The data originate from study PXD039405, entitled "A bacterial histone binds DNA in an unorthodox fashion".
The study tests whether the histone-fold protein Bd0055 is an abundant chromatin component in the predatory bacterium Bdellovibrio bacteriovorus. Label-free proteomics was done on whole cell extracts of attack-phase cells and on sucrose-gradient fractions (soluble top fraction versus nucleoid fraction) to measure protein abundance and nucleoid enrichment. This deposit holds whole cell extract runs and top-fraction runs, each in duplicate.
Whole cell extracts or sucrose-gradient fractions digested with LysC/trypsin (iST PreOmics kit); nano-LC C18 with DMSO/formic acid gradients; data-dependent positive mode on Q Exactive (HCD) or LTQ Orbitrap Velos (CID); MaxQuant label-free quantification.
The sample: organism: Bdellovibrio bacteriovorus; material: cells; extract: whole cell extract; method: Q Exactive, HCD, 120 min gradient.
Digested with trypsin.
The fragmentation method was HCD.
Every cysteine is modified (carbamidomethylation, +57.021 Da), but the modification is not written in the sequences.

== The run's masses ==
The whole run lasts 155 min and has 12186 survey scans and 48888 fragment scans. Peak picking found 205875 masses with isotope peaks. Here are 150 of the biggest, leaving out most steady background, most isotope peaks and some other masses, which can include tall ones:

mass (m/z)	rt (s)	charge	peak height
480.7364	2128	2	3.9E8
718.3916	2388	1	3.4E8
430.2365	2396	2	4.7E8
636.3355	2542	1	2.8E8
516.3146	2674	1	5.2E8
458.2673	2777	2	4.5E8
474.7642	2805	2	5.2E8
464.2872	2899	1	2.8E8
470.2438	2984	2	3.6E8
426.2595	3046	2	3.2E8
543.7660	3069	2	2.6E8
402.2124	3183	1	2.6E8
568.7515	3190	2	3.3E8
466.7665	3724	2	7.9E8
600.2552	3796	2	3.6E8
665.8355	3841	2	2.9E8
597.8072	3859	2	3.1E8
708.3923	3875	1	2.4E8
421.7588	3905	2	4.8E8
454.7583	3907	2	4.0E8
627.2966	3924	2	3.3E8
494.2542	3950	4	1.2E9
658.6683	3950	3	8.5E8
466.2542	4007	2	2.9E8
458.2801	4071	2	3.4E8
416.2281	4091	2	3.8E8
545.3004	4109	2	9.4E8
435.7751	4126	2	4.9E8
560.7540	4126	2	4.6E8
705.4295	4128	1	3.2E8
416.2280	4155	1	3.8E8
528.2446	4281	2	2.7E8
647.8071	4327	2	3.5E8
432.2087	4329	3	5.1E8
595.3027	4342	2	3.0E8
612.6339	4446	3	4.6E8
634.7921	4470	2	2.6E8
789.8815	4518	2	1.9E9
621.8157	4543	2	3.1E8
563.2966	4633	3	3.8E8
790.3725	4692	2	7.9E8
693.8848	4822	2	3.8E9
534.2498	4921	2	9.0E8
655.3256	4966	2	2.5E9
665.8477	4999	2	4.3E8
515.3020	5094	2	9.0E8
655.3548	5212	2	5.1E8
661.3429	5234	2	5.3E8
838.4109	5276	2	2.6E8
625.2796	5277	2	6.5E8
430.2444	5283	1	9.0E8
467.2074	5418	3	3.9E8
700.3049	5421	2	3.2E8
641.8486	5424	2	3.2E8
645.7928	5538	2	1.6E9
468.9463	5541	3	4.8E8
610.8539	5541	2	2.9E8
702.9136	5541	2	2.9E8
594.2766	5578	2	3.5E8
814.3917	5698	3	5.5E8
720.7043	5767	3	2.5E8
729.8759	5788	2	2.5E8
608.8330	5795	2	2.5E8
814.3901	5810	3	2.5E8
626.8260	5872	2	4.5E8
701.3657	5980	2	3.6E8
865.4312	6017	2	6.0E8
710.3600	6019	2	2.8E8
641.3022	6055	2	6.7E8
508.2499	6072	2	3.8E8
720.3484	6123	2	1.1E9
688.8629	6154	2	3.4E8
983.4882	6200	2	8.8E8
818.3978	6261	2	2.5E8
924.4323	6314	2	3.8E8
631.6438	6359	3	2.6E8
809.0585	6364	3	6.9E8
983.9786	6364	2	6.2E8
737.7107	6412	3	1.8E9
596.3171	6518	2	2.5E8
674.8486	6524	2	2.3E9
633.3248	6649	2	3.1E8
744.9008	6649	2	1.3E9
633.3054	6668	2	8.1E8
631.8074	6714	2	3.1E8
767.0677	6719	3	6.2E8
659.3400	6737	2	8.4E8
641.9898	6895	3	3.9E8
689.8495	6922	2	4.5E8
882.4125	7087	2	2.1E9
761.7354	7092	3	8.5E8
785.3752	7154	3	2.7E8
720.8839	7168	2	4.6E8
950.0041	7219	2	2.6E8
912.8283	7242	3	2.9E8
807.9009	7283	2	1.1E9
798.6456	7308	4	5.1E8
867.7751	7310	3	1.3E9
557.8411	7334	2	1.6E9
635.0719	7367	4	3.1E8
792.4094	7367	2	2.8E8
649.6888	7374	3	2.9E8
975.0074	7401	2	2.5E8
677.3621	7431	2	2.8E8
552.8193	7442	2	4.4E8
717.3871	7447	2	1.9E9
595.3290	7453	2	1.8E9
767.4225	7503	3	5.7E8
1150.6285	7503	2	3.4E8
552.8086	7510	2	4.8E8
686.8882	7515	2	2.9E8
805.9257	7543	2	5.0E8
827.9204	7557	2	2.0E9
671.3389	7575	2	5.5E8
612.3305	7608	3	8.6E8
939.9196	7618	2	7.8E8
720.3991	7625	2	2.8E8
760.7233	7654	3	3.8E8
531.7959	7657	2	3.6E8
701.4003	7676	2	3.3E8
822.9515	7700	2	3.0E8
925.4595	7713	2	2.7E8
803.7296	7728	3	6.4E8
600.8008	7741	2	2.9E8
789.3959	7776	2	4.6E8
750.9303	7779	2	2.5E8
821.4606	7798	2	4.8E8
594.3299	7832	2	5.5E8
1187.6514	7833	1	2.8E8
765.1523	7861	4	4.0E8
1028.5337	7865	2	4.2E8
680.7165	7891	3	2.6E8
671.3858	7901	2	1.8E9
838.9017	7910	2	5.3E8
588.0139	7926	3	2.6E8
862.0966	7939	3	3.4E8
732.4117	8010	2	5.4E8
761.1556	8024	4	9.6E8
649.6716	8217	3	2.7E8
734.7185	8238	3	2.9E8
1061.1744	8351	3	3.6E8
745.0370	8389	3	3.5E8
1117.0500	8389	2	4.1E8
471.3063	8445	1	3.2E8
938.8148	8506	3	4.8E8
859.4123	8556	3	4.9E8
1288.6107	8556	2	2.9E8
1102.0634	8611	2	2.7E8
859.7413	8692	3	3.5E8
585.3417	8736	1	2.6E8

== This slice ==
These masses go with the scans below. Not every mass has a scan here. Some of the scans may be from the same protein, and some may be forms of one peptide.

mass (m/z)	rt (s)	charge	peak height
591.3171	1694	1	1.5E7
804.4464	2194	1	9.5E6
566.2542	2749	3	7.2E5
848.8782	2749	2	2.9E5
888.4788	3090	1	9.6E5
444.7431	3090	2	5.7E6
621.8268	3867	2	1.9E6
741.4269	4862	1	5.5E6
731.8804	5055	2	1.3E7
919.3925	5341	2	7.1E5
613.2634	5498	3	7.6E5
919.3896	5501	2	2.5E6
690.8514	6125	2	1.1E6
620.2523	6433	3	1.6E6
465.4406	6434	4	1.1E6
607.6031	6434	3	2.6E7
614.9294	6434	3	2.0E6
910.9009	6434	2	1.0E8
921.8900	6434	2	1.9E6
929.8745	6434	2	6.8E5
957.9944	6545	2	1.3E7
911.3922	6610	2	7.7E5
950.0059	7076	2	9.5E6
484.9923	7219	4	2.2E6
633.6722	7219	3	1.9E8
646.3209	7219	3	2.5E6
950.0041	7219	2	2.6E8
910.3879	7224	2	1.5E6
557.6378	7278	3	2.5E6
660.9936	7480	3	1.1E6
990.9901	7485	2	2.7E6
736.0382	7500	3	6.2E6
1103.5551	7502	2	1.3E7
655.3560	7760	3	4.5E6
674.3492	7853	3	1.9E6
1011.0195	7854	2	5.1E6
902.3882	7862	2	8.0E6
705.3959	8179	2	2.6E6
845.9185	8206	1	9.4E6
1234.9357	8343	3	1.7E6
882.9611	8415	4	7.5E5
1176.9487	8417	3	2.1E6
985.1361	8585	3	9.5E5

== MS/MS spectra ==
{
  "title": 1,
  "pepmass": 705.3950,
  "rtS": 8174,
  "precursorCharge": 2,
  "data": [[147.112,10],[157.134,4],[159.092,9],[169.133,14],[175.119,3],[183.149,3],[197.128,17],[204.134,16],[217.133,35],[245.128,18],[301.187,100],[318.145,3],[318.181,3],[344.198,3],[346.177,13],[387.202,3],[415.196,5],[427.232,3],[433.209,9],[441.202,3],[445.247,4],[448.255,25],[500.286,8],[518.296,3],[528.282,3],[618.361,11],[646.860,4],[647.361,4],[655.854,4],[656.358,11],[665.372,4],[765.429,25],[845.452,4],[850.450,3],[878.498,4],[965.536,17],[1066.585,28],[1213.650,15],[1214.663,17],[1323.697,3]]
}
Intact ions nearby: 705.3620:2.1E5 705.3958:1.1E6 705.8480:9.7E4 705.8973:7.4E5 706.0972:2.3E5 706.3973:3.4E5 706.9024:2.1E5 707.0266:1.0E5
Candidate: VPFTSIFGLFPGK
Confidence: about even
Close rivals: VPFTSLFGLFPGK - about even
Mass alone cannot separate the I and L versions.
From: Integral membrane protein (Bd1071, Q6MP01)
Peaks accounted for, assuming the first: 147.112 is y1; 204.134 is y2; 301.187 is y3; 448.255 is y4; 618.361 is y6; 765.429 is y7; 878.498 is y8; 965.536 is y9; 1066.585 is y10; 1213.650 is y11; 655.854 is y12 2+; 197.128 is b2; 344.198 is b3; 445.247 is b4; 646.860 is y12-H2O 2+; 427.232 is b4-H2O; 169.133 is a2; 217.133 is int(PF-CO); 245.128 is int(PF); 318.181 is int(IFG); 346.177 is int(PFT); 433.209 is int(PFTS); 647.361 is y12-H2O 2+ 13C; 1214.663 is y11 13C

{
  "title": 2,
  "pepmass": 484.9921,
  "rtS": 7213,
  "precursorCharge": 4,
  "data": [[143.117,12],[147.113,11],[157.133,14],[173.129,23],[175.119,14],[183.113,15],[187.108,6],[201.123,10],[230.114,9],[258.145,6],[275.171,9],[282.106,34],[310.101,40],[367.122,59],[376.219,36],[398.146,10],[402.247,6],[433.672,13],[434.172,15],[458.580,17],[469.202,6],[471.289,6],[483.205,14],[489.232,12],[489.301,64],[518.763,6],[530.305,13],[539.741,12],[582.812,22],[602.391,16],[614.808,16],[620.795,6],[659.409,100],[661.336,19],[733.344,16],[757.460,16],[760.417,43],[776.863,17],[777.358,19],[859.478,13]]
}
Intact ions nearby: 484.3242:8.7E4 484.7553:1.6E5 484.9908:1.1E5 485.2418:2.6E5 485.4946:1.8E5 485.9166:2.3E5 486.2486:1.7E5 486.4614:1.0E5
Candidate: IASLSPEDQVVVMQNLR with a calcium ion in place of two protons (+37.947 Da); the site is not settled
Confidence: highly likely
Close rivals: -
From: Iron-containing redox enzyme family protein (Bd2464, Q6MKD5)
Peaks accounted for: 175.119 is y1; 402.247 is y3; 530.305 is y4; 661.336 is y5; 760.417 is y6; 859.478 is y7; 733.344 is y12 2+; 776.863 is y13 2+; 157.133 is a2; 777.358 is y13 2+ 13C

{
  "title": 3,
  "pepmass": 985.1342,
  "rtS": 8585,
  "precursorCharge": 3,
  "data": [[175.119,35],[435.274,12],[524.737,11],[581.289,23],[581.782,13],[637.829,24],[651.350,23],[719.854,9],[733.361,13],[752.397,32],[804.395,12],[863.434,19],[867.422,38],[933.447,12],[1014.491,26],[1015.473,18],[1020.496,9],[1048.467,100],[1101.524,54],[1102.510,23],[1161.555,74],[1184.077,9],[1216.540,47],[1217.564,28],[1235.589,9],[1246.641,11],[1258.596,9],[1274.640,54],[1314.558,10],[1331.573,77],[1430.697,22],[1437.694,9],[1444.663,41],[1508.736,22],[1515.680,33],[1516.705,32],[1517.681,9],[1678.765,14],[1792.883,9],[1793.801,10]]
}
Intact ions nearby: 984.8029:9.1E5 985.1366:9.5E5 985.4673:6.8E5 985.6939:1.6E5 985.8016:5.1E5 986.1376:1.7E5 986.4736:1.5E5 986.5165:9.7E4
Candidate: DRYNIAAEDILYAIDDSFDTSEFIR selected as M+1
Confidence: almost certain
Close rivals: -
From: Stress response kinase A (srkA, Q6MH53)
Peaks accounted for: 175.119 is y1; 435.274 is y3; 651.350 is y5; 752.397 is y6; 867.422 is y7; 1014.491 is y8; 1101.524 is y9; 1216.540 is y10; 1331.573 is y11; 1444.663 is y12; 1515.680 is y13; 1678.765 is y14; 733.361 is b6; 804.395 is b7; 933.447 is b8; 1048.467 is b9; 524.737 is b9 2+; 1161.555 is b10; 581.289 is b10 2+; 1274.640 is b11; 637.829 is b11 2+; 1437.694 is b12; 1508.736 is b13; 1314.558 is y11-NH3; 1246.641 is a11

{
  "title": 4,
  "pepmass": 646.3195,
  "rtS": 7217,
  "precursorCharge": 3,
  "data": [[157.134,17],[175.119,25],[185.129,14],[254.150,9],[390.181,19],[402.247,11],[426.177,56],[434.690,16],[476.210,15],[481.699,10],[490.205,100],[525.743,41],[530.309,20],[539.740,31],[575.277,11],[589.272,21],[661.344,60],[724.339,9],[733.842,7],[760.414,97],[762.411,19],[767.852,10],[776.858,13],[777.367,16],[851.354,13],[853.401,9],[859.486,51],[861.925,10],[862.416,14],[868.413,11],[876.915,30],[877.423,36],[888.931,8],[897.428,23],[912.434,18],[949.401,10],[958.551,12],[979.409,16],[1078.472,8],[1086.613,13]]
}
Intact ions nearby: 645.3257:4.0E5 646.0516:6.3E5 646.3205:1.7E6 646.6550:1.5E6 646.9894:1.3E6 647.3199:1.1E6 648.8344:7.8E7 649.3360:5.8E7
The same neutral mass as scan 2, at another charge and at about the same time. The peaks in common include scan 2's y1, y3, y4, y5, y6, y7 and y13 2+.
Candidate: IASLSPEDQVVVMQNLR with a calcium ion in place of two protons (+37.947 Da) (unlocalised)
Confidence: highly likely
Close rivals: -
From: Iron-containing redox enzyme family protein (Bd2464, Q6MKD5)
Peaks accounted for: 175.119 is y1; 402.247 is y3; 530.309 is y4; 661.344 is y5; 760.414 is y6; 859.486 is y7; 958.551 is y8; 1086.613 is y9; 776.858 is y13 2+; 876.915 is y15 2+; 912.434 is y16 2+; 185.129 is b2; 851.354 is b8; 979.409 is b9; 1078.472 is b10; 724.339 is y12-H2O 2+; 767.852 is y13-H2O 2+; 868.413 is y15-NH3 2+; 254.150 is b3-H2O; 157.134 is a2; 877.423 is y15 2+ 13C

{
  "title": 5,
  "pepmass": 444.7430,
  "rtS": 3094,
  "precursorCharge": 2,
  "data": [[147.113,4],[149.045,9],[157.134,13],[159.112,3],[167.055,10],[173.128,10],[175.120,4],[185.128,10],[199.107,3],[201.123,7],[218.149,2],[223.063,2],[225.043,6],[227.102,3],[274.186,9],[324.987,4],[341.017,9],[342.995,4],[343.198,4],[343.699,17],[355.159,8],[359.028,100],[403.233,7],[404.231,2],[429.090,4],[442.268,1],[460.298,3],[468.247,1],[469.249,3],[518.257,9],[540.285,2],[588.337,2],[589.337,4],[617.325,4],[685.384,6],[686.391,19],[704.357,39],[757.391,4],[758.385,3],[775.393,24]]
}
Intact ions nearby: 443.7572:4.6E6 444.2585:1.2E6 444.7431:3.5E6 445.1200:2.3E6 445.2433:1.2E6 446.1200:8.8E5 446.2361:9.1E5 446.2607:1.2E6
Candidate: IASVDEVR
Confidence: almost certain
Close rivals: -
From: DUF4340 domain-containing protein (Bd1026, Q6MP40)
Peaks accounted for: 175.120 is y1; 274.186 is y2; 403.233 is y3; 518.257 is y4; 617.325 is y5; 704.357 is y6; 775.393 is y7; 185.128 is b2; 757.391 is y7-H2O; 468.247 is b5-H2O; 157.134 is a2

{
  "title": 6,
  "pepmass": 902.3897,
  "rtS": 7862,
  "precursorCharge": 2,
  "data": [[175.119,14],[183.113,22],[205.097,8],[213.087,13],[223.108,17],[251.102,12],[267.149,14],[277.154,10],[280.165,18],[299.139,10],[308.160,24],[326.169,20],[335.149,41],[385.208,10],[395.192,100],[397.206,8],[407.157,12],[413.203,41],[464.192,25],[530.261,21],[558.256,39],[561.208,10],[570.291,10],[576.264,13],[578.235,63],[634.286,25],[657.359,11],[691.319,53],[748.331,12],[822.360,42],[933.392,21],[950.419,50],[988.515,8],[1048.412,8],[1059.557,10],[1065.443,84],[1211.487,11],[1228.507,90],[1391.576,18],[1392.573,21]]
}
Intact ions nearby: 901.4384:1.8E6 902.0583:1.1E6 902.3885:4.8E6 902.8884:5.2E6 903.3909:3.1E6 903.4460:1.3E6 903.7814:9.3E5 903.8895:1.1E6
Candidate: (-17.03)-QTLSYYDQMLNECR
Confidence: almost certain
Close rivals: -
From: Iron-containing redox enzyme family protein (Bd2464, Q6MKD5)
Peaks accounted for: 175.119 is y1; 335.149 is y2; 464.192 is y3; 578.235 is y4; 691.319 is y5; 822.360 is y6; 950.419 is y7; 1065.443 is y8; 1228.507 is y9; 1391.576 is y10; 213.087 is b2; 326.169 is b3; 413.203 is b4; 576.264 is b5; 561.208 is y4-NH3; 933.392 is y7-NH3; 1048.412 is y8-NH3; 1211.487 is y9-NH3; 308.160 is b3-H2O; 395.192 is b4-H2O; 558.256 is b5-H2O; 385.208 is a4; 223.108 is int(SY-CO); 251.102 is int(SY); 407.157 is int(YDQ); 1392.573 is y10 13C

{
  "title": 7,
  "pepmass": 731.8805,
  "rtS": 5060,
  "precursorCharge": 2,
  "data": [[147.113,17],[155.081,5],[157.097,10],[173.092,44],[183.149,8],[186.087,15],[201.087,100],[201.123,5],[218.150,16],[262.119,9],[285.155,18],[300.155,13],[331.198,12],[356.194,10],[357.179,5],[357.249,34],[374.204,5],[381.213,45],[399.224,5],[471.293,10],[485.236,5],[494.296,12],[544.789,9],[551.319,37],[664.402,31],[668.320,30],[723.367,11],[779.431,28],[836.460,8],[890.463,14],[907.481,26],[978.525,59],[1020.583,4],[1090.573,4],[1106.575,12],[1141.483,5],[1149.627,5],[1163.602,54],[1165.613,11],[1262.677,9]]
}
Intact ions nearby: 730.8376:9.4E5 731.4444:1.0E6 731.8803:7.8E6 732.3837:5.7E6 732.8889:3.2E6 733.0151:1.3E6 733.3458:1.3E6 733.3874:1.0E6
Candidate: AEVGQAQDLGIYAK
Confidence: almost certain
Close rivals: -
From: DUF4340 domain-containing protein (Bd1026, Q6MP40)
Peaks accounted for: 147.113 is y1; 218.150 is y2; 381.213 is y3; 494.296 is y4; 551.319 is y5; 664.402 is y6; 779.431 is y7; 907.481 is y8; 978.525 is y9; 1106.575 is y10; 1163.602 is y11; 1262.677 is y12; 201.087 is b2; 300.155 is b3; 357.179 is b4; 485.236 is b5; 201.123 is y2-NH3; 890.463 is y8-NH3; 544.789 is y10-H2O 2+; 173.092 is a2; 723.367 is precursor-NH3 2+; 157.097 is int(VG); 186.087 is int(GQ); 285.155 is int(VGQ); 356.194 is int(VGQA); 399.224 is int(DLGI)

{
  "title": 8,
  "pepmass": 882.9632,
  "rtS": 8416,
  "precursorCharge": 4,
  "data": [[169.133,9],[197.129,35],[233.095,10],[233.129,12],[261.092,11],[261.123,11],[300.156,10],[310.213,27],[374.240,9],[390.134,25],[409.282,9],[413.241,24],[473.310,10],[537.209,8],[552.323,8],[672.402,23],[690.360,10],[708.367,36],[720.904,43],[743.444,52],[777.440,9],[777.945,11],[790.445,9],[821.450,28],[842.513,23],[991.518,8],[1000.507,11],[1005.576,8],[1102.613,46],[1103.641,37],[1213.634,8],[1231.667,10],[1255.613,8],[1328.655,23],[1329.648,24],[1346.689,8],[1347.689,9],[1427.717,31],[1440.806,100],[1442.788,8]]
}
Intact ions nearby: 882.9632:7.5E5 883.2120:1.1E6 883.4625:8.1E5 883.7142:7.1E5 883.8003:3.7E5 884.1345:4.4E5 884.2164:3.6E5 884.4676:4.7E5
Candidate: IHEGGTLLSTFGDVPVIVEAFDEPYVAAQVNLK
Confidence: highly likely
Close rivals: -
From: Methyltransferase domain-containing protein (Bd3584, Q6MHG2)
Peaks accounted for: 374.240 is y3; 473.310 is y4; 672.402 is y6; 743.444 is y7; 842.513 is y8; 1005.576 is y9; 1102.613 is y10; 1231.667 is y11; 1346.689 is y12; 708.367 is b7; 821.450 is b8; 1213.634 is b12; 1328.655 is b13; 1427.717 is b14; 413.241 is y8-NH3 2+; 1329.648 is y12-NH3; 690.360 is b7-H2O; 991.518 is b10-H2O; 169.133 is int(VP-CO); 197.129 is int(VP); 233.129 is int(PY-CO); 261.123 is int(PY); 300.156 is int(VEA); 310.213 is int(PVI); 409.282 is int(VPVI); 1347.689 is y12 13C

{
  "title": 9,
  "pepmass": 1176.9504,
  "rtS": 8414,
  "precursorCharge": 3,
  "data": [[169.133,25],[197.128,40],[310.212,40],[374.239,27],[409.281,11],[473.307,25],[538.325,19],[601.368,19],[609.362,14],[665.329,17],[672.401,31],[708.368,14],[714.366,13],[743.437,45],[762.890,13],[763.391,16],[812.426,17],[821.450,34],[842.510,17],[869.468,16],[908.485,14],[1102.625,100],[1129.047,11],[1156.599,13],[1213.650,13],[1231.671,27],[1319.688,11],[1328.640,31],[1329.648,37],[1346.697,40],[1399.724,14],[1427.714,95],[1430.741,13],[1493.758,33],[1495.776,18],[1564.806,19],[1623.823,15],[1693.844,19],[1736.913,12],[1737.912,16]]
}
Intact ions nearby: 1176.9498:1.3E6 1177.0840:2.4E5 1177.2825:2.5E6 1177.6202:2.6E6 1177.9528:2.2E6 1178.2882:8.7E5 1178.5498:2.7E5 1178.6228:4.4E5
The same neutral mass as scan 8, at another charge and at about the same time. Recurring here: scan 8's y3, y4, y6, y7, y8, y10, y11 and y12.
Candidate: IHEGGTLLSTFGDVPVIVEAFDEPYVAAQVNLK
Confidence: almost certain
Close rivals: -
From: Methyltransferase domain-containing protein (Bd3584, Q6MHG2)
Peaks accounted for: 374.239 is y3; 473.307 is y4; 601.368 is y5; 672.401 is y6; 743.437 is y7; 842.510 is y8; 1102.625 is y10; 1231.671 is y11; 1346.697 is y12; 1493.758 is y13; 1564.806 is y14; 1693.844 is y15; 708.368 is b7; 821.450 is b8; 908.485 is b9; 1156.599 is b11; 1328.640 is b13; 1427.714 is b14; 714.366 is b14 2+; 762.890 is b15 2+; 1623.823 is b16; 812.426 is b16 2+; 1736.913 is b17; 1213.650 is y11-H2O; 1329.648 is y12-NH3; 665.329 is y12-NH3 2+; 1399.724 is a14; 169.133 is int(VP-CO); 197.128 is int(VP); 310.212 is int(PVI); 409.281 is int(VPVI); 538.325 is int(PVIVE); 609.362 is int(PVIVEA); 763.391 is b15 2+ 13C; 1737.912 is b17 13C

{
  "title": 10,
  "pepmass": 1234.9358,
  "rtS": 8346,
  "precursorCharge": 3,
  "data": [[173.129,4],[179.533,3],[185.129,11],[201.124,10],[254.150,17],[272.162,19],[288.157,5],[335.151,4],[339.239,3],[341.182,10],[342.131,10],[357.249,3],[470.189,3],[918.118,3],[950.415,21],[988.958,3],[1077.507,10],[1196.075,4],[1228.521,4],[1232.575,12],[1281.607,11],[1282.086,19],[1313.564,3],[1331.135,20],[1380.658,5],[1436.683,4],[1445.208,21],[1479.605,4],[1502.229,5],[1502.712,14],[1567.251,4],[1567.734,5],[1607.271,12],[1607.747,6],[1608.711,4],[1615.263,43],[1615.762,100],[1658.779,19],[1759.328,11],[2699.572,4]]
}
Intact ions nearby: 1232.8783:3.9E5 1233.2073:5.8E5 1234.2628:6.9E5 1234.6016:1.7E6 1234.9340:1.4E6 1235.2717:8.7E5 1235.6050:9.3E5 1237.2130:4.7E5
Candidate: IASLSPEDQVVVMQNLRQTLSYYDQMLNECR selected as M+2
Confidence: highly likely
Close rivals: -
From: Iron-containing redox enzyme family protein (Bd2464, Q6MKD5)
Peaks accounted for: 335.151 is y2; 950.415 is y7; 1228.521 is y9; 988.958 is y15 2+; 1281.607 is y20 2+; 1331.135 is y21 2+; 1380.658 is y22 2+; 1502.229 is y24 2+; 1615.263 is y26 2+; 1658.779 is y27 2+; 185.129 is b2; 272.162 is b3; 254.150 is b3-H2O; 288.157 is int(SLS); 342.131 is int(PED); 470.189 is int(PEDQ); 1615.762 is y26 2+ 13C

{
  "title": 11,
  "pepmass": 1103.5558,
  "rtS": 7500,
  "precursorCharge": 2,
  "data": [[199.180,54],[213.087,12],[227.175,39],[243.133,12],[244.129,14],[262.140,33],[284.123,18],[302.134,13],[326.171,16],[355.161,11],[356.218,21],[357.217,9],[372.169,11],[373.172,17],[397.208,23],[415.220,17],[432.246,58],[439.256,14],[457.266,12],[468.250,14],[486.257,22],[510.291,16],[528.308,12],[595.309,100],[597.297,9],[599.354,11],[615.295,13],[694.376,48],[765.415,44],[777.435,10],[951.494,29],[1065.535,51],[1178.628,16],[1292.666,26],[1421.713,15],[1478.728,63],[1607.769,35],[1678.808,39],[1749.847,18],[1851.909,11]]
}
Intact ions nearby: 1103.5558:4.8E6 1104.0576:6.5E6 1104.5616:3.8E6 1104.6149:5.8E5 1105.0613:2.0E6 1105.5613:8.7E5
Candidate: IIETAAEGENINWAVYGLDK
Confidence: almost certain
Close rivals: -
From: DUF4340 domain-containing protein (Bd1026, Q6MP40)
Peaks accounted for: 262.140 is y2; 432.246 is y4; 595.309 is y5; 694.376 is y6; 765.415 is y7; 951.494 is y8; 1065.535 is y9; 1178.628 is y10; 1292.666 is y11; 1421.713 is y12; 1478.728 is y13; 1607.769 is y14; 1678.808 is y15; 1749.847 is y16; 227.175 is b2; 356.218 is b3; 457.266 is b4; 528.308 is b5; 244.129 is y2-H2O; 357.217 is y3-H2O; 415.220 is y4-NH3; 439.256 is b4-H2O; 510.291 is b5-H2O; 199.180 is a2; 243.133 is int(IE); 284.123 is int(ETA-H2O); 302.134 is int(ETA); 372.169 is int(NWA); 373.172 is int(ETAA)

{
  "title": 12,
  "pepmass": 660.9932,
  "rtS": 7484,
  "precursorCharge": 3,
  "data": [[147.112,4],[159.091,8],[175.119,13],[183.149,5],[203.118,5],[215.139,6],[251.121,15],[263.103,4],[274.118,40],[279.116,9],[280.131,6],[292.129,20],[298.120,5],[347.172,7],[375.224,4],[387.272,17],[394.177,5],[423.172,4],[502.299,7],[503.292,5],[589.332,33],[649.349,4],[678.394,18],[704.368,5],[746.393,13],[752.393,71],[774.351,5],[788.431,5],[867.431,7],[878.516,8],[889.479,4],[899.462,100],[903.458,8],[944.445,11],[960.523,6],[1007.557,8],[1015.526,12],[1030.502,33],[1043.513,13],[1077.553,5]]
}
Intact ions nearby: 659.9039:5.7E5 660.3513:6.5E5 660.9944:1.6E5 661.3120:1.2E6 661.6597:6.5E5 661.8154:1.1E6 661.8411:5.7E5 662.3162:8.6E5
Candidate: LM(+15.99)TVNFEQVDWVQVEK
Confidence: highly likely
Close rivals: -
From: DUF4340 domain-containing protein (Bd1026, Q6MP40)
Peaks accounted for: 147.112 is y1; 375.224 is y3; 788.431 is y6; 903.458 is y7; 159.091 is imm. W

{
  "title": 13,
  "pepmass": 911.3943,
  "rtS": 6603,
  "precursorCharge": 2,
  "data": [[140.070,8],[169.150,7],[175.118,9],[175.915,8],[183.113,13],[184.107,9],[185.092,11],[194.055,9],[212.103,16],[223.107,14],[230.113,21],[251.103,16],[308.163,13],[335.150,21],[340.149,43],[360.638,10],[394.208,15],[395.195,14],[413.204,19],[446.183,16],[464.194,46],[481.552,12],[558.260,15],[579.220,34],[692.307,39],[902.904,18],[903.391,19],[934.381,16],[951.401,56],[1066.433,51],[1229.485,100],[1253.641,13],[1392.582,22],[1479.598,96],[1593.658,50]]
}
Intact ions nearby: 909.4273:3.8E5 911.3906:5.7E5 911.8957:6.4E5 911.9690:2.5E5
Against scan 6, the neutral mass is about 18.01 Da heavier. Shared peaks include that scan's y1, y2 and y3.
Candidate: QTLSYYDQMLN(+0.98)ECR
Confidence: almost certain
Close rivals: -
From: Iron-containing redox enzyme family protein (Bd2464, Q6MKD5)
Peaks accounted for: 175.118 is y1; 335.150 is y2; 464.194 is y3; 579.220 is y4; 692.307 is y5; 951.401 is y7; 1066.433 is y8; 1229.485 is y9; 1392.582 is y10; 1479.598 is y11; 230.113 is b2; 446.183 is y3-H2O; 934.381 is y7-NH3; 212.103 is b2-H2O; 413.204 is b4-NH3; 223.107 is int(SY-CO); 251.103 is int(SY)

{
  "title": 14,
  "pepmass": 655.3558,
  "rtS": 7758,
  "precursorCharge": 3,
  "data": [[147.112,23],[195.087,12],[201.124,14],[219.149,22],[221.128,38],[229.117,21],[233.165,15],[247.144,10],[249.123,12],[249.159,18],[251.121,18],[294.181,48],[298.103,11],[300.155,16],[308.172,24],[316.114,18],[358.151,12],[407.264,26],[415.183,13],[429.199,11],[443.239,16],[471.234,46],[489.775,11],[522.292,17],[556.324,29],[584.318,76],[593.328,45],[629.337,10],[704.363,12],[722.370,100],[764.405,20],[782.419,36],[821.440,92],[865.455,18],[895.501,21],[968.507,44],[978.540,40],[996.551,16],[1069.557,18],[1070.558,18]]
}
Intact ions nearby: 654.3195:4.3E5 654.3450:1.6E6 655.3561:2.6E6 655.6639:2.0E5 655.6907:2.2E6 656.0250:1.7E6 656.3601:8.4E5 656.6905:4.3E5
Candidate: LYGHLPTLTFVEADLFK
Confidence: almost certain
Close rivals: -
From: Methyltransferase domain-containing protein (Bd3584, Q6MHG2)
Peaks accounted for: 147.112 is y1; 294.181 is y2; 407.264 is y3; 522.292 is y4; 593.328 is y5; 722.370 is y6; 821.440 is y7; 968.507 is y8; 1069.557 is y9; 471.234 is b4; 584.318 is b5; 782.419 is b7; 895.501 is b8; 996.551 is b9; 704.363 is y6-H2O; 764.405 is b7-H2O; 978.540 is b9-H2O; 489.775 is b9-H2O 2+; 249.159 is a2; 443.239 is a4; 556.324 is a5; 195.087 is int(GH); 201.124 is int(VE-CO); 219.149 is int(FV-CO); 221.128 is int(TF-CO); 229.117 is int(VE); 247.144 is int(FV); 249.123 is int(TF); 298.103 is int(EAD-H2O); 300.155 is int(VEA); 308.172 is int(GHL); 316.114 is int(EAD); 358.151 is int(YGH); 415.183 is int(VEAD); 429.199 is int(EADL); 1070.558 is y9 13C

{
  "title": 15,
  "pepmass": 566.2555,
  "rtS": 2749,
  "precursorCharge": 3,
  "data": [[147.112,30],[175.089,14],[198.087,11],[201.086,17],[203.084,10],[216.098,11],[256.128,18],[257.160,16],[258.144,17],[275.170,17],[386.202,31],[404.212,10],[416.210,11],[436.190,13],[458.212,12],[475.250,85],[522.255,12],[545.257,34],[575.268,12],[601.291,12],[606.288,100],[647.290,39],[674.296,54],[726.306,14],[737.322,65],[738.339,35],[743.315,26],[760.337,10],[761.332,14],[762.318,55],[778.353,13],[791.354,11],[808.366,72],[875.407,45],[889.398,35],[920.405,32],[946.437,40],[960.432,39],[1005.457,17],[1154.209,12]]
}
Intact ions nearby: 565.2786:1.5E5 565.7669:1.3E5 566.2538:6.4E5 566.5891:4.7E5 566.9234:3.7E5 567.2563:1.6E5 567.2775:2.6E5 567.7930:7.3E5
Candidate: KSEAEESQAMMAEQK
Confidence: almost certain
Close rivals: -
From: DUF4340 domain-containing protein (Bd1026, Q6MP40)
Peaks accounted for: 147.112 is y1; 275.170 is y2; 404.212 is y3; 475.250 is y4; 606.288 is y5; 737.322 is y6; 808.366 is y7; 416.210 is b4; 545.257 is b5; 674.296 is b6; 761.332 is b7; 889.398 is b8; 960.432 is b9; 257.160 is y2-H2O; 258.144 is y2-NH3; 386.202 is y3-H2O; 791.354 is y7-NH3; 1005.457 is y9-H2O; 743.315 is b7-H2O; 436.190 is b8-H2O 2+; 175.089 is int(AM-CO); 198.087 is int(SQ-H2O); 201.086 is int(EA); 203.084 is int(AM); 216.098 is int(SQ)

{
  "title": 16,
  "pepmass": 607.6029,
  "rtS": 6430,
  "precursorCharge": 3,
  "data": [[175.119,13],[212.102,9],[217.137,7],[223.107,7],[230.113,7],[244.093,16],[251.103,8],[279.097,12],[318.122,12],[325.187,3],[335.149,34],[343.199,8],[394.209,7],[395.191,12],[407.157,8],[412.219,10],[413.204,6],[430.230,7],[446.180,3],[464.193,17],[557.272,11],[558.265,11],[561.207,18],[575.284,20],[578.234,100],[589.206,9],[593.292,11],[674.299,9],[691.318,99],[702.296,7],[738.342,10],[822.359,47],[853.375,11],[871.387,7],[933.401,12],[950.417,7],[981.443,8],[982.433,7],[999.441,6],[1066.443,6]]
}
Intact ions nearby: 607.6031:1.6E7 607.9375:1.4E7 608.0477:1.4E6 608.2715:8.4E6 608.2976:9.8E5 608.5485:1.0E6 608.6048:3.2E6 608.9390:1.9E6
Against scan 13, the neutral mass is about 0.99 Da lighter. Shared peaks include scan 13's b2, y1, y2 and y3. Shifted by that mass: that scan's y4 to 578.234, y5 to 691.318, y7 to 950.417.
Candidate: QTLSYYDQMLNECR
Confidence: almost certain
Close rivals: -
From: Iron-containing redox enzyme family protein (Bd2464, Q6MKD5)
Peaks accounted for: 175.119 is y1; 335.149 is y2; 464.193 is y3; 578.234 is y4; 691.318 is y5; 822.359 is y6; 950.417 is y7; 230.113 is b2; 343.199 is b3; 430.230 is b4; 593.292 is b5; 871.387 is b7; 999.441 is b8; 318.122 is y2-NH3; 446.180 is y3-H2O; 561.207 is y4-NH3; 674.299 is y5-NH3; 212.102 is b2-H2O; 325.187 is b3-H2O; 412.219 is b4-H2O; 413.204 is b4-NH3; 575.284 is b5-H2O; 738.342 is b6-H2O; 853.375 is b7-H2O; 223.107 is int(SY-CO); 244.093 is int(DQ); 251.103 is int(SY); 279.097 is int(YD); 407.157 is int(YDQ)

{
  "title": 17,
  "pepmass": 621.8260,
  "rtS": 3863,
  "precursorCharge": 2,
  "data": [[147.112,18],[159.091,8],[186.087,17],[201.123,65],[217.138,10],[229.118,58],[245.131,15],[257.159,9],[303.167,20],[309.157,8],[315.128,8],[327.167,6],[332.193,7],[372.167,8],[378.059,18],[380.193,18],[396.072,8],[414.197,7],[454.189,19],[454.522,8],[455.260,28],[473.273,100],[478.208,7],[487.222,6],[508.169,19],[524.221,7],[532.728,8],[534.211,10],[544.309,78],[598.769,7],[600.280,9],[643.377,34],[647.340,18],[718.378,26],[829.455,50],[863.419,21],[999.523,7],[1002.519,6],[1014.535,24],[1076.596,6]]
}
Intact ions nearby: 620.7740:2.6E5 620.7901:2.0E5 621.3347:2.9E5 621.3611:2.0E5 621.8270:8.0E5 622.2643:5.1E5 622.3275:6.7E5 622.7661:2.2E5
Candidate: VEGQWVAPTQK
Confidence: almost certain
Close rivals: -
From: DUF4340 domain-containing protein (Bd1026, Q6MP40)
Peaks accounted for: 147.112 is y1; 473.273 is y4; 544.309 is y5; 643.377 is y6; 829.455 is y7; 1014.535 is y9; 229.118 is b2; 414.197 is b4; 600.280 is b5; 257.159 is y2-H2O; 455.260 is y4-H2O; 201.123 is a2; 186.087 is int(GQ); 309.157 is int(PTQ-H2O); 315.128 is int(EGQ); 327.167 is int(PTQ); 372.167 is int(GQW); 159.091 is imm. W

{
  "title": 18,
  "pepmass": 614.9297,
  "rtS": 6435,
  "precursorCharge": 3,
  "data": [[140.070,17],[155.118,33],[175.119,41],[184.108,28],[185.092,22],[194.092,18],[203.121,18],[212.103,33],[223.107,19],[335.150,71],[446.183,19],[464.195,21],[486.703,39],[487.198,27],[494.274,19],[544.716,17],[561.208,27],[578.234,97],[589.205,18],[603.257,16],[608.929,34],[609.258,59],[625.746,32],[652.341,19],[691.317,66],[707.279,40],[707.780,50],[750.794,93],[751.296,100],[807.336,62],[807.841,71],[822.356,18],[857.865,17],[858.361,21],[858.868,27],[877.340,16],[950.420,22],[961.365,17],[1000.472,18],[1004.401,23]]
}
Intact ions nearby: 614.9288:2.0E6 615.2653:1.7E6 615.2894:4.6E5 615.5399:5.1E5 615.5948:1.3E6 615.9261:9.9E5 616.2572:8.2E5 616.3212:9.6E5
Against scan 16, the neutral mass is about 21.98 Da heavier. The peaks in common include scan 16's y1, y2, y3, y4, y5, y6 and y7.
Candidate: QTLSYYDQMLNECR with a sodium ion in place of a proton (+21.982 Da); the site is not settled
Confidence: highly likely
Close rivals: -
From: Iron-containing redox enzyme family protein (Bd2464, Q6MKD5)
Peaks accounted for: 175.119 is y1; 335.150 is y2; 464.195 is y3; 578.234 is y4; 691.317 is y5; 822.356 is y6; 950.420 is y7; 625.746 is y9 2+; 707.279 is y10 2+; 750.794 is y11 2+; 807.336 is y12 2+; 857.865 is y13 2+; 446.183 is y3-H2O; 561.208 is y4-NH3; 212.103 is b2-H2O; 1004.401 is b8-NH3; 608.929 is precursor-H2O 3+; 609.258 is precursor-NH3 3+; 707.780 is y10 2+ 13C; 751.296 is y11 2+ 13C; 807.841 is y12 2+ 13C; 858.361 is y13 2+ 13C; 858.868 is y13 2+ 13C2

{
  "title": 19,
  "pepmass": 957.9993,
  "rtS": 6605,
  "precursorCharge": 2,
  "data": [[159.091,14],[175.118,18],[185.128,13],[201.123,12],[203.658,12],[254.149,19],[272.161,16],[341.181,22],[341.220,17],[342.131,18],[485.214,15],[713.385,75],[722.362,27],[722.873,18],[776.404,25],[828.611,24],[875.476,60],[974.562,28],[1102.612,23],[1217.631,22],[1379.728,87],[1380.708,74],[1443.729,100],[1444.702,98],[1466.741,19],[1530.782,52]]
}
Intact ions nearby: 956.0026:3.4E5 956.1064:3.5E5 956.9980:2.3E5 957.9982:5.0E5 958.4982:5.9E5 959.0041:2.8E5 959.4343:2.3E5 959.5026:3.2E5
Candidate: IASLSPEDQVVVM(+15.99)QNLR
Confidence: almost certain
Close rivals: -
From: Iron-containing redox enzyme family protein (Bd2464, Q6MKD5)
Peaks accounted for: 175.118 is y1; 776.404 is y6; 875.476 is y7; 974.562 is y8; 1102.612 is y9; 1217.631 is y10; 1443.729 is y12; 722.362 is y12 2+; 1530.782 is y13; 185.128 is b2; 272.161 is b3; 1379.728 is y12-CH4SO; 254.149 is b3-H2O; 201.123 is int(SL); 342.131 is int(PED)

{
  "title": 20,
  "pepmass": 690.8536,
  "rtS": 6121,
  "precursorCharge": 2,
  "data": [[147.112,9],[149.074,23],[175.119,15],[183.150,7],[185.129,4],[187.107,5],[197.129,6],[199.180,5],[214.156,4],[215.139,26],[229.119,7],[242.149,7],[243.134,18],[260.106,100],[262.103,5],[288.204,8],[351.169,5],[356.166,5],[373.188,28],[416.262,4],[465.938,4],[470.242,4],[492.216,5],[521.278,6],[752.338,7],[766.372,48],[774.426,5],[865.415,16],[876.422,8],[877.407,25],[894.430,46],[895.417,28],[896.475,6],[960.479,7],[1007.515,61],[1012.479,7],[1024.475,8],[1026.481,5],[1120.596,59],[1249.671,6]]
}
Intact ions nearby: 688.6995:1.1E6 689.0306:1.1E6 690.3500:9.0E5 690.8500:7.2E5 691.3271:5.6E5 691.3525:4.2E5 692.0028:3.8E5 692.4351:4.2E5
Candidate: MQIIQGYEELR selected as M+1
Confidence: almost certain
Close rivals: -
From: Stress response kinase A (srkA, Q6MH53)
Peaks accounted for: 175.119 is y1; 288.204 is y2; 766.372 is y6; 894.430 is y7; 1007.515 is y8; 1120.596 is y9; 260.106 is b2; 373.188 is b3; 876.422 is y7-H2O; 877.407 is y7-NH3; 356.166 is b3-NH3; 214.156 is int(QI-CO); 215.139 is int(EL-CO); 242.149 is int(QI); 243.134 is int(EL)

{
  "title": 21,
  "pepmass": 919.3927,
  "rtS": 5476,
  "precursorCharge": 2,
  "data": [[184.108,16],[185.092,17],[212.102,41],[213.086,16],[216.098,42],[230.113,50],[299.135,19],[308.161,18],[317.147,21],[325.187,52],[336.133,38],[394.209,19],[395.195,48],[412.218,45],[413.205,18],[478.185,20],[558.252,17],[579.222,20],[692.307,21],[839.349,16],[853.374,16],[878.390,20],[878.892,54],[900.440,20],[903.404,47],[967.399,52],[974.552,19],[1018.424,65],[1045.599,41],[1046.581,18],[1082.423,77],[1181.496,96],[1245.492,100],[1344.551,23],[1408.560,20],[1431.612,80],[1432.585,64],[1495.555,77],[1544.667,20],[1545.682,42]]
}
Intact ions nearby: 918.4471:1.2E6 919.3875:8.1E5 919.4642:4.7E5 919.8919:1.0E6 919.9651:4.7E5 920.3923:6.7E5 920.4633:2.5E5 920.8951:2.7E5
Relative to scan 13, this peptide measures about 16.00 Da heavier. Recurring here: scan 13's b2, y4 and y5. Moved by the same mass: scan 13's y7 to 967.399, y8 to 1082.423, y9 to 1245.492, y10 to 1408.560.
Candidate: QTLSYYDQM(+15.99)LN(+0.98)ECR
Confidence: highly likely
Close rivals: -
From: Iron-containing redox enzyme family protein (Bd2464, Q6MKD5)
Peaks accounted for: 579.222 is y4; 692.307 is y5; 839.349 is y6; 967.399 is y7; 1082.423 is y8; 1245.492 is y9; 1408.560 is y10; 230.113 is b2; 903.404 is y7-CH4SO; 1018.424 is y8-CH4SO; 1181.496 is y9-CH4SO; 1344.551 is y10-CH4SO; 1544.667 is y12-CH4SO; 212.102 is b2-H2O; 213.086 is b2-NH3; 325.187 is b3-H2O; 412.218 is b4-H2O; 413.205 is b4-NH3; 853.374 is b7-H2O

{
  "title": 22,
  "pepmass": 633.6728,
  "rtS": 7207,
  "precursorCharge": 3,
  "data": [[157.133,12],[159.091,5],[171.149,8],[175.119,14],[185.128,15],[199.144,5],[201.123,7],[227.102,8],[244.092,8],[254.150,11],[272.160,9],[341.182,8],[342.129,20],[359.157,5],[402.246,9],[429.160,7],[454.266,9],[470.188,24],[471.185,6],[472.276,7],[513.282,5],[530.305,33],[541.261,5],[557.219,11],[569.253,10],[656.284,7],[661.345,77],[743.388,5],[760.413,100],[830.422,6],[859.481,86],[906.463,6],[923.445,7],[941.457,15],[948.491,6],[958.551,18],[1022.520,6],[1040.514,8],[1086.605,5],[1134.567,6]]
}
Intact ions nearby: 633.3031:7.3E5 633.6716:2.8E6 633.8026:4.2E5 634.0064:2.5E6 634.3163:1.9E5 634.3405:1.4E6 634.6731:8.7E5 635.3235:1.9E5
Compared with scan 19, this peptide measures about 15.99 Da lighter. The peaks in common include scan 19's b2, b3 and y1. Shifted by that mass: scan 19's y6 to 760.413, y7 to 859.481, y9 to 1086.605.
Candidate: IASLSPEDQVVVMQNLR
Confidence: almost certain
Close rivals: -
From: Iron-containing redox enzyme family protein (Bd2464, Q6MKD5)
Peaks accounted for: 175.119 is y1; 402.246 is y3; 530.305 is y4; 661.345 is y5; 760.413 is y6; 859.481 is y7; 958.551 is y8; 1086.605 is y9; 185.128 is b2; 272.160 is b3; 472.276 is b5; 941.457 is b9; 513.282 is y4-NH3; 743.388 is y6-NH3; 254.150 is b3-H2O; 454.266 is b5-H2O; 923.445 is b9-H2O; 1022.520 is b10-H2O; 157.133 is a2; 171.149 is int(VV-CO); 199.144 is int(VV); 201.123 is int(SL); 227.102 is int(PE); 244.092 is int(DQ); 342.129 is int(PED); 429.160 is int(SPED); 470.188 is int(PEDQ); 569.253 is int(PEDQV)

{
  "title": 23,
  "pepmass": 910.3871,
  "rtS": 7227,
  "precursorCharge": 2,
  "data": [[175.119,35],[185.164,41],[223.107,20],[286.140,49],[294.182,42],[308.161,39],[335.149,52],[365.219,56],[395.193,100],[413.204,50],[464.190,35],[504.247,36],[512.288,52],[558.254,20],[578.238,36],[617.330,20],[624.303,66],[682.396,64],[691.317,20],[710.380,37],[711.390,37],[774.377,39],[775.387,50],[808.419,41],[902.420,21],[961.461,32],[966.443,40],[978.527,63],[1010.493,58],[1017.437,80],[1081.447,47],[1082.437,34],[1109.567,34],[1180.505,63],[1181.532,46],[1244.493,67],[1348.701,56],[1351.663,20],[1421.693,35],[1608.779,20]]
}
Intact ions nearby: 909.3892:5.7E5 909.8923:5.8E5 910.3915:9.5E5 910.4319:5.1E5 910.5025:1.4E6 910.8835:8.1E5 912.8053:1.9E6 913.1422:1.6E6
Relative to scan 6, the neutral mass is about 15.99 Da heavier. Shared peaks include that scan's b4, y1, y2, y3, y4 and y5. Shifted by that mass: that scan's y8 to 1081.447, y9 to 1244.493.
Candidate: (-17.03)-QTLSYYDQM(+15.99)LNECR
Confidence: almost certain
Close rivals: -
From: Iron-containing redox enzyme family protein (Bd2464, Q6MKD5)
Peaks accounted for: 175.119 is y1; 335.149 is y2; 464.190 is y3; 578.238 is y4; 691.317 is y5; 1081.447 is y8; 1244.493 is y9; 413.204 is b4; 902.420 is y7-CH4SO; 1017.437 is y8-CH4SO; 1180.505 is y9-CH4SO; 308.161 is b3-H2O; 395.193 is b4-H2O; 558.254 is b5-H2O

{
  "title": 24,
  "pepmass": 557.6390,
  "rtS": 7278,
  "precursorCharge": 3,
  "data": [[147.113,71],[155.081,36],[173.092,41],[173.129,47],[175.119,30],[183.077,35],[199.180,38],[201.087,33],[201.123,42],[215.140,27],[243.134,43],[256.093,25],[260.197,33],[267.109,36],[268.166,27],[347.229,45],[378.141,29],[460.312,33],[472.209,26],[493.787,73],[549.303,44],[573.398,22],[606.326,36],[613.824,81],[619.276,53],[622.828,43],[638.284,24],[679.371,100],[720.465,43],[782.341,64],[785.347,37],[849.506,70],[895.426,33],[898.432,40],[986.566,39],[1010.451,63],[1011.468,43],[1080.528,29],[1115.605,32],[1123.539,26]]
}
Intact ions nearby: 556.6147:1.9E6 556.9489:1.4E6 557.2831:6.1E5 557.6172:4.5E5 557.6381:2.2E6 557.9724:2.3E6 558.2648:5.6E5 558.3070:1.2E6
Candidate: EAILEEHEFLLSLK
Confidence: almost certain
Close rivals: -
From: Stress response kinase A (srkA, Q6MH53)
Peaks accounted for: 147.113 is y1; 260.197 is y2; 347.229 is y3; 460.312 is y4; 573.398 is y5; 720.465 is y6; 849.506 is y7; 986.566 is y8; 493.787 is y8 2+; 1115.605 is y9; 622.828 is y10 2+; 679.371 is y11 2+; 201.087 is b2; 549.303 is y9-H2O 2+; 613.824 is y10-H2O 2+; 183.077 is b2-H2O; 173.092 is a2; 173.129 is int(LS-CO); 201.123 is int(LS); 215.140 is int(LE-CO); 243.134 is int(LE); 267.109 is int(EH)
Likely also present: IGTDYLDIYFCHR/3 at m/z 558.26, with 175.119 is y1; 472.209 is y3; 619.276 is y4; 782.341 is y5; 895.426 is y6; 1010.451 is y7; 1123.539 is y8

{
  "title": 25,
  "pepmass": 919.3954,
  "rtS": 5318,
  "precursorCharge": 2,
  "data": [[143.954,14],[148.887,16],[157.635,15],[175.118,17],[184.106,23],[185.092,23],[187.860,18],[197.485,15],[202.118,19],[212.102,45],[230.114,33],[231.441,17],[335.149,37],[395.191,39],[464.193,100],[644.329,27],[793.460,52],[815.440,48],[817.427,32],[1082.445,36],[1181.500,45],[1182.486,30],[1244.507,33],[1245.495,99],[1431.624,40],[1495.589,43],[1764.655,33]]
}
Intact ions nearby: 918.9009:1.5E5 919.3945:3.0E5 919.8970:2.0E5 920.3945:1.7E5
Same precursor as scan 21, but 3 min earlier. Recurring here: that scan's b2, y8 and y9.
Candidate: QTLSYYDQM(+15.99)LN(+0.98)ECR
Confidence: highly likely
Close rivals: -
From: Iron-containing redox enzyme family protein (Bd2464, Q6MKD5)
Peaks accounted for: 175.118 is y1; 335.149 is y2; 464.193 is y3; 1082.445 is y8; 1245.495 is y9; 1495.589 is y11; 230.114 is b2; 212.102 is b2-H2O; 202.118 is a2

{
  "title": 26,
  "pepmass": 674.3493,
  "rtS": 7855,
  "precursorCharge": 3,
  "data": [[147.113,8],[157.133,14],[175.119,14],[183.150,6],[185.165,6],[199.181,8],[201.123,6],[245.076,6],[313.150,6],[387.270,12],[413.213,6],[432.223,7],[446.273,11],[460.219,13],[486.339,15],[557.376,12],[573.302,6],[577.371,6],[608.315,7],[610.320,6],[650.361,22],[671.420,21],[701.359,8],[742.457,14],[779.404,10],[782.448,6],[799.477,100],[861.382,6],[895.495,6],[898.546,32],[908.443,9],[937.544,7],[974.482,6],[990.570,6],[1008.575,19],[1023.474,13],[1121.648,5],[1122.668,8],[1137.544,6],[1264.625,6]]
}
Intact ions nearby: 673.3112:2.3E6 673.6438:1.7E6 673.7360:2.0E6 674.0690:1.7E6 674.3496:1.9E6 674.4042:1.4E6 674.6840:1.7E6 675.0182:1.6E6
Candidate: AIPTNFIQIDEEGFALSR
Confidence: highly likely
Close rivals: -
From: Methyltransferase domain-containing protein (Bd3584, Q6MHG2)
Peaks accounted for: 175.119 is y1; 446.273 is y4; 650.361 is y6; 779.404 is y7; 908.443 is y8; 1023.474 is y9; 1264.625 is y11; 157.133 is a2; 313.150 is int(PTN); 460.219 is int(PTNF); 573.302 is int(PTNFI); 701.359 is int(PTNFIQ)
Likely also present: ILGPITIGDGALVGANAVVIR/3 at m/z 673.74, with 387.270 is y3; 486.339 is y4; 557.376 is y5; 671.420 is y6; 742.457 is y7; 799.477 is y8; 898.546 is y9; 1008.575 is b11

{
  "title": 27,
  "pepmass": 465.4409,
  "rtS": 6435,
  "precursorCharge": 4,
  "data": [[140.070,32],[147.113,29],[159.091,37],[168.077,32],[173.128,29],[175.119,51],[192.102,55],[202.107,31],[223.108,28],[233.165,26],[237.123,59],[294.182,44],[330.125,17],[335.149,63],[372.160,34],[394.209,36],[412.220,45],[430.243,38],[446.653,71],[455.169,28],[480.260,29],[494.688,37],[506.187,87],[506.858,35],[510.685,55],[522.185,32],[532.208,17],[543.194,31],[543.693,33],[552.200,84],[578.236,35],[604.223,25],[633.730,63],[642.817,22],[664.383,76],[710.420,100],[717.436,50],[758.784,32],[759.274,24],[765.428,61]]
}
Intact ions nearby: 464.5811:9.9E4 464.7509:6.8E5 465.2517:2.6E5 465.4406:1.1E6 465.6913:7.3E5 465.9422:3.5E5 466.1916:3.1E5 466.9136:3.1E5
Candidate: QTLSYYDQMLNECR + a calcium ion in place of two protons (+37.947 Da) (site open)
Confidence: about even
Close rivals: -
From: Iron-containing redox enzyme family protein (Bd2464, Q6MKD5), if the peptide is right
Peaks accounted for: 175.119 is y1; 335.149 is y2; 168.077 is y2 2+; 578.236 is y4; 552.200 is y8 2+; 633.730 is y9 2+; 758.784 is y11 2+; 543.194 is y8-H2O 2+; 412.220 is b4-H2O; 543.693 is y8-H2O 2+ 13C

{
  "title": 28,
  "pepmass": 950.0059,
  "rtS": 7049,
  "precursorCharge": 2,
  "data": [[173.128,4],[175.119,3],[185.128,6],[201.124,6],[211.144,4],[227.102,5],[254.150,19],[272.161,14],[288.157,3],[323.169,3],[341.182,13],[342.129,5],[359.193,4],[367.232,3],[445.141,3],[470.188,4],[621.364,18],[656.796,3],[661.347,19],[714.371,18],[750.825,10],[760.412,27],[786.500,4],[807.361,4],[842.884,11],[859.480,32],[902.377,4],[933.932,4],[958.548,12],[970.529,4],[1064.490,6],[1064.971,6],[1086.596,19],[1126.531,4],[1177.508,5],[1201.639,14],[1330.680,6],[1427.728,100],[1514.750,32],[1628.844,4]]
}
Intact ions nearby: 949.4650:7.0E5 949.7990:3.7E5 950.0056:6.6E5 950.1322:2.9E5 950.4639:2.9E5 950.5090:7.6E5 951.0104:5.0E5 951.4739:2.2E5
The same neutral mass as scan 22, in a different charge state, but 3 min earlier. Shared peaks include that scan's b2, b3, y1, y5, y6, y7, y8 and y9.
Candidate: IASLSPEDQVVVMQNLR
Confidence: almost certain
Close rivals: -
From: Iron-containing redox enzyme family protein (Bd2464, Q6MKD5)
Peaks accounted for: 175.119 is y1; 661.347 is y5; 760.412 is y6; 859.480 is y7; 958.548 is y8; 1086.596 is y9; 1201.639 is y10; 1330.680 is y11; 1427.728 is y12; 714.371 is y12 2+; 1514.750 is y13; 185.128 is b2; 272.161 is b3; 254.150 is b3-H2O; 367.232 is b4-H2O; 173.128 is int(SL-CO); 201.124 is int(SL); 227.102 is int(PE); 288.157 is int(SLS); 342.129 is int(PED); 359.193 is int(ASLS); 470.188 is int(PEDQ)

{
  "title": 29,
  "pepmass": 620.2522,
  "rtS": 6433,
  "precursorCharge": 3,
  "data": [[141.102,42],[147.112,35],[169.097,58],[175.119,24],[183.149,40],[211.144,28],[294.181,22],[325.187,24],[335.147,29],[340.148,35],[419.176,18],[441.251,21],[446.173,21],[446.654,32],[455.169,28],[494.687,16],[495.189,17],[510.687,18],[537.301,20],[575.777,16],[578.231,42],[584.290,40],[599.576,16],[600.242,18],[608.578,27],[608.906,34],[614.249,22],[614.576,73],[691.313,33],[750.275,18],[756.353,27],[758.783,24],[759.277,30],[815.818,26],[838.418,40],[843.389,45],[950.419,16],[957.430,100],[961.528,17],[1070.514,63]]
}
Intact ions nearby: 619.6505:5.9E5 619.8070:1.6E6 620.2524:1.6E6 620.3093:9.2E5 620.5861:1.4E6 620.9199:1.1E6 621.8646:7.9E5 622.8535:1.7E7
Relative to scan 16, the neutral mass is about 37.95 Da heavier. The peaks in common include scan 16's y1, y2, y4, y5 and y7.
Candidate: QTLSYYDQMLNECR plus a calcium ion in place of two protons (+37.947 Da), site not determined
Confidence: highly likely
Close rivals: -
From: Iron-containing redox enzyme family protein (Bd2464, Q6MKD5)
Peaks accounted for: 175.119 is y1; 335.147 is y2; 578.231 is y4; 691.313 is y5; 950.419 is y7; 758.783 is y11 2+; 756.353 is b6; 446.173 is y3-H2O; 750.275 is y11-NH3 2+; 325.187 is b3-H2O; 614.249 is precursor-H2O 3+; 614.576 is precursor-NH3 3+

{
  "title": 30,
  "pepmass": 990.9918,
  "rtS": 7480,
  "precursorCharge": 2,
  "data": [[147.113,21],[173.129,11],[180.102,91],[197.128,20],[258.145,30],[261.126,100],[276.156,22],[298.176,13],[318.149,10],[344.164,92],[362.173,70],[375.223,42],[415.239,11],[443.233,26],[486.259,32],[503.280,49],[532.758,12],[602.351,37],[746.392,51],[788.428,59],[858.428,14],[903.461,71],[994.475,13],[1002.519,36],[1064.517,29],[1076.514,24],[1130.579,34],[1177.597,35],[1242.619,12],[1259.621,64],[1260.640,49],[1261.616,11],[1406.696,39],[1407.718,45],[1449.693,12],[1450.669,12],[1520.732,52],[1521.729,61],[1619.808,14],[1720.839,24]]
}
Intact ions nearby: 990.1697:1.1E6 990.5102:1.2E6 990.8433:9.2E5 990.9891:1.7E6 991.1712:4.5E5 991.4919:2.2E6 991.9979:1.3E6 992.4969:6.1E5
The same neutral mass as scan 12, in a different charge state and at about the same time. The peaks in common include scan 12's y1, y3, y6 and y7.
Candidate: LM(+15.99)TVNFEQVDWVQVEK
Confidence: almost certain
Close rivals: -
From: DUF4340 domain-containing protein (Bd1026, Q6MP40)
Peaks accounted for: 147.113 is y1; 276.156 is y2; 375.223 is y3; 503.280 is y4; 602.351 is y5; 788.428 is y6; 903.461 is y7; 1002.519 is y8; 1130.579 is y9; 1259.621 is y10; 1406.696 is y11; 1520.732 is y12; 1619.808 is y13; 1720.839 is y14; 261.126 is b2; 362.173 is b3; 258.145 is y2-H2O; 486.259 is y4-NH3; 197.128 is b2-CH4SO; 298.176 is b3-CH4SO; 344.164 is b3-H2O; 443.233 is b4-H2O; 1521.729 is y12 13C

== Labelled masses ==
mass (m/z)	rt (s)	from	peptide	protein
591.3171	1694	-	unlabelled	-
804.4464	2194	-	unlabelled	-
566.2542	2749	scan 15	KSEAEESQAMMAEQK	DUF4340 domain-containing protein (Q6MP40)
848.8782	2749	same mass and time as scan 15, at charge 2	KSEAEESQAMMAEQK	DUF4340 domain-containing protein (Q6MP40)
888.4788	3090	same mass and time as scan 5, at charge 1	IASVDEVR	DUF4340 domain-containing protein (Q6MP40)
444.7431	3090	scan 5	IASVDEVR	DUF4340 domain-containing protein (Q6MP40)
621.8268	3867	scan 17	VEGQWVAPTQK	DUF4340 domain-containing protein (Q6MP40)
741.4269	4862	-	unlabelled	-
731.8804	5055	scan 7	AEVGQAQDLGIYAK	DUF4340 domain-containing protein (Q6MP40)
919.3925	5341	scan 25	QTLSYYDQM(+15.99)LN(+0.98)ECR	Iron-containing redox enzyme family protein (Q6MKD5)
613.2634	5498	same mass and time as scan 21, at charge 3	QTLSYYDQM(+15.99)LN(+0.98)ECR	Iron-containing redox enzyme family protein (Q6MKD5)
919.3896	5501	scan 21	QTLSYYDQM(+15.99)LN(+0.98)ECR	Iron-containing redox enzyme family protein (Q6MKD5)
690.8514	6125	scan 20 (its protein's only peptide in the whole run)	MQIIQGYEELR selected as M+1	srkA (rests on one peptide)
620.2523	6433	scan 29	QTLSYYDQMLNECR + a calcium ion in place of two protons (+37.947 Da) (site open)	Iron-containing redox enzyme family protein (Q6MKD5)
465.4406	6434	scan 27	QTLSYYDQMLNECR + a calcium ion in place of two protons (+37.947 Da) (site open) (only a guess)	Iron-containing redox enzyme family protein (Q6MKD5), if the peptide is right
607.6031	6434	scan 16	QTLSYYDQMLNECR	Iron-containing redox enzyme family protein (Q6MKD5)
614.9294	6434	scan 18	QTLSYYDQMLNECR with a sodium ion in place of a proton (+21.982 Da) (unlocalised)	Iron-containing redox enzyme family protein (Q6MKD5)
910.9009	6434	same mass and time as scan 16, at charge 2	QTLSYYDQMLNECR	Iron-containing redox enzyme family protein (Q6MKD5)
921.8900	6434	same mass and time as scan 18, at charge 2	QTLSYYDQMLNECR with a sodium ion in place of a proton (+21.982 Da) (unlocalised)	Iron-containing redox enzyme family protein (Q6MKD5)
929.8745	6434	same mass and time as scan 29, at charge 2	QTLSYYDQMLNECR, carrying a calcium ion in place of two protons (+37.947 Da) at an undetermined site	Iron-containing redox enzyme family protein (Q6MKD5)
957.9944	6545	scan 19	IASLSPEDQVVVM(+15.99)QNLR	Iron-containing redox enzyme family protein (Q6MKD5)
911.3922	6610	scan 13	QTLSYYDQMLN(+0.98)ECR	Iron-containing redox enzyme family protein (Q6MKD5)
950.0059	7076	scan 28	IASLSPEDQVVVMQNLR	Iron-containing redox enzyme family protein (Q6MKD5)
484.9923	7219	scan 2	IASLSPEDQVVVMQNLR + a calcium ion in place of two protons (+37.947 Da) (site open)	Iron-containing redox enzyme family protein (Q6MKD5)
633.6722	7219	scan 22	IASLSPEDQVVVMQNLR	Iron-containing redox enzyme family protein (Q6MKD5)
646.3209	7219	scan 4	IASLSPEDQVVVMQNLR with a calcium ion in place of two protons (+37.947 Da) (unlocalised)	Iron-containing redox enzyme family protein (Q6MKD5)
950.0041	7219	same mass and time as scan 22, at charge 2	IASLSPEDQVVVMQNLR	Iron-containing redox enzyme family protein (Q6MKD5)
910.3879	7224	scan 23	(-17.03)-QTLSYYDQM(+15.99)LNECR	Iron-containing redox enzyme family protein (Q6MKD5)
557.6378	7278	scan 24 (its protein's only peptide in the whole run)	EAILEEHEFLLSLK	srkA (rests on one peptide)
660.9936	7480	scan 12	LM(+15.99)TVNFEQVDWVQVEK	DUF4340 domain-containing protein (Q6MP40)
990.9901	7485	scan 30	LM(+15.99)TVNFEQVDWVQVEK	DUF4340 domain-containing protein (Q6MP40)
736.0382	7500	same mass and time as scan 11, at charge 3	IIETAAEGENINWAVYGLDK	DUF4340 domain-containing protein (Q6MP40)
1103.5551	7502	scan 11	IIETAAEGENINWAVYGLDK	DUF4340 domain-containing protein (Q6MP40)
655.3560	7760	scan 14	LYGHLPTLTFVEADLFK	Methyltransferase domain-containing protein (Q6MHG2)
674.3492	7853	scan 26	AIPTNFIQIDEEGFALSR	Methyltransferase domain-containing protein (Q6MHG2)
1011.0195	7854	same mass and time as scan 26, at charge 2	AIPTNFIQIDEEGFALSR	Methyltransferase domain-containing protein (Q6MHG2)
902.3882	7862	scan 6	(-17.03)-QTLSYYDQMLNECR	Iron-containing redox enzyme family protein (Q6MKD5)
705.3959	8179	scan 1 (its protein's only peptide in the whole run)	VPFTSIFGLFPGK (I or L uncertain)	Integral membrane protein (Q6MP01) (rests on one peptide)
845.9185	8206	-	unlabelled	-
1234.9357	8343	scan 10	IASLSPEDQVVVMQNLRQTLSYYDQMLNECR selected as M+2	Iron-containing redox enzyme family protein (Q6MKD5)
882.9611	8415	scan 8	IHEGGTLLSTFGDVPVIVEAFDEPYVAAQVNLK	Methyltransferase domain-containing protein (Q6MHG2)
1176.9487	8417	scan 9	IHEGGTLLSTFGDVPVIVEAFDEPYVAAQVNLK	Methyltransferase domain-containing protein (Q6MHG2)
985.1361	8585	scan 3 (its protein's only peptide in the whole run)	DRYNIAAEDILYAIDDSFDTSEFIR selected as M+1	srkA (rests on one peptide)

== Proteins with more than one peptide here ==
- Scans 2, 4, 6, 10, 13, 16, 18, 19, 21, 22, 23, 25, 28 and 29: 3 peptides of Iron-containing redox enzyme family protein (Bd2464, Q6MKD5). These scans cover residues 174-204 of its 215 residues. Scan 27 may belong here too.
- Scans 3, 20 and 24: 3 peptides of Stress response kinase A (srkA, Q6MH53). These scans cover residues 71-84, 178-202 and 252-262 of its 324 residues.
- Scans 5, 7, 11, 12, 15, 17 and 30: 6 peptides of DUF4340 domain-containing protein (Bd1026, Q6MP40). These scans cover residues 40-55, 96-115, 182-189, 202-212, 261-274 and 311-325 of its 327 residues.
- Scans 8, 9, 14 and 26: 3 peptides of Methyltransferase domain-containing protein (Bd3584, Q6MHG2). These scans cover residues 2-19, 38-70 and 229-245 of its 345 residues.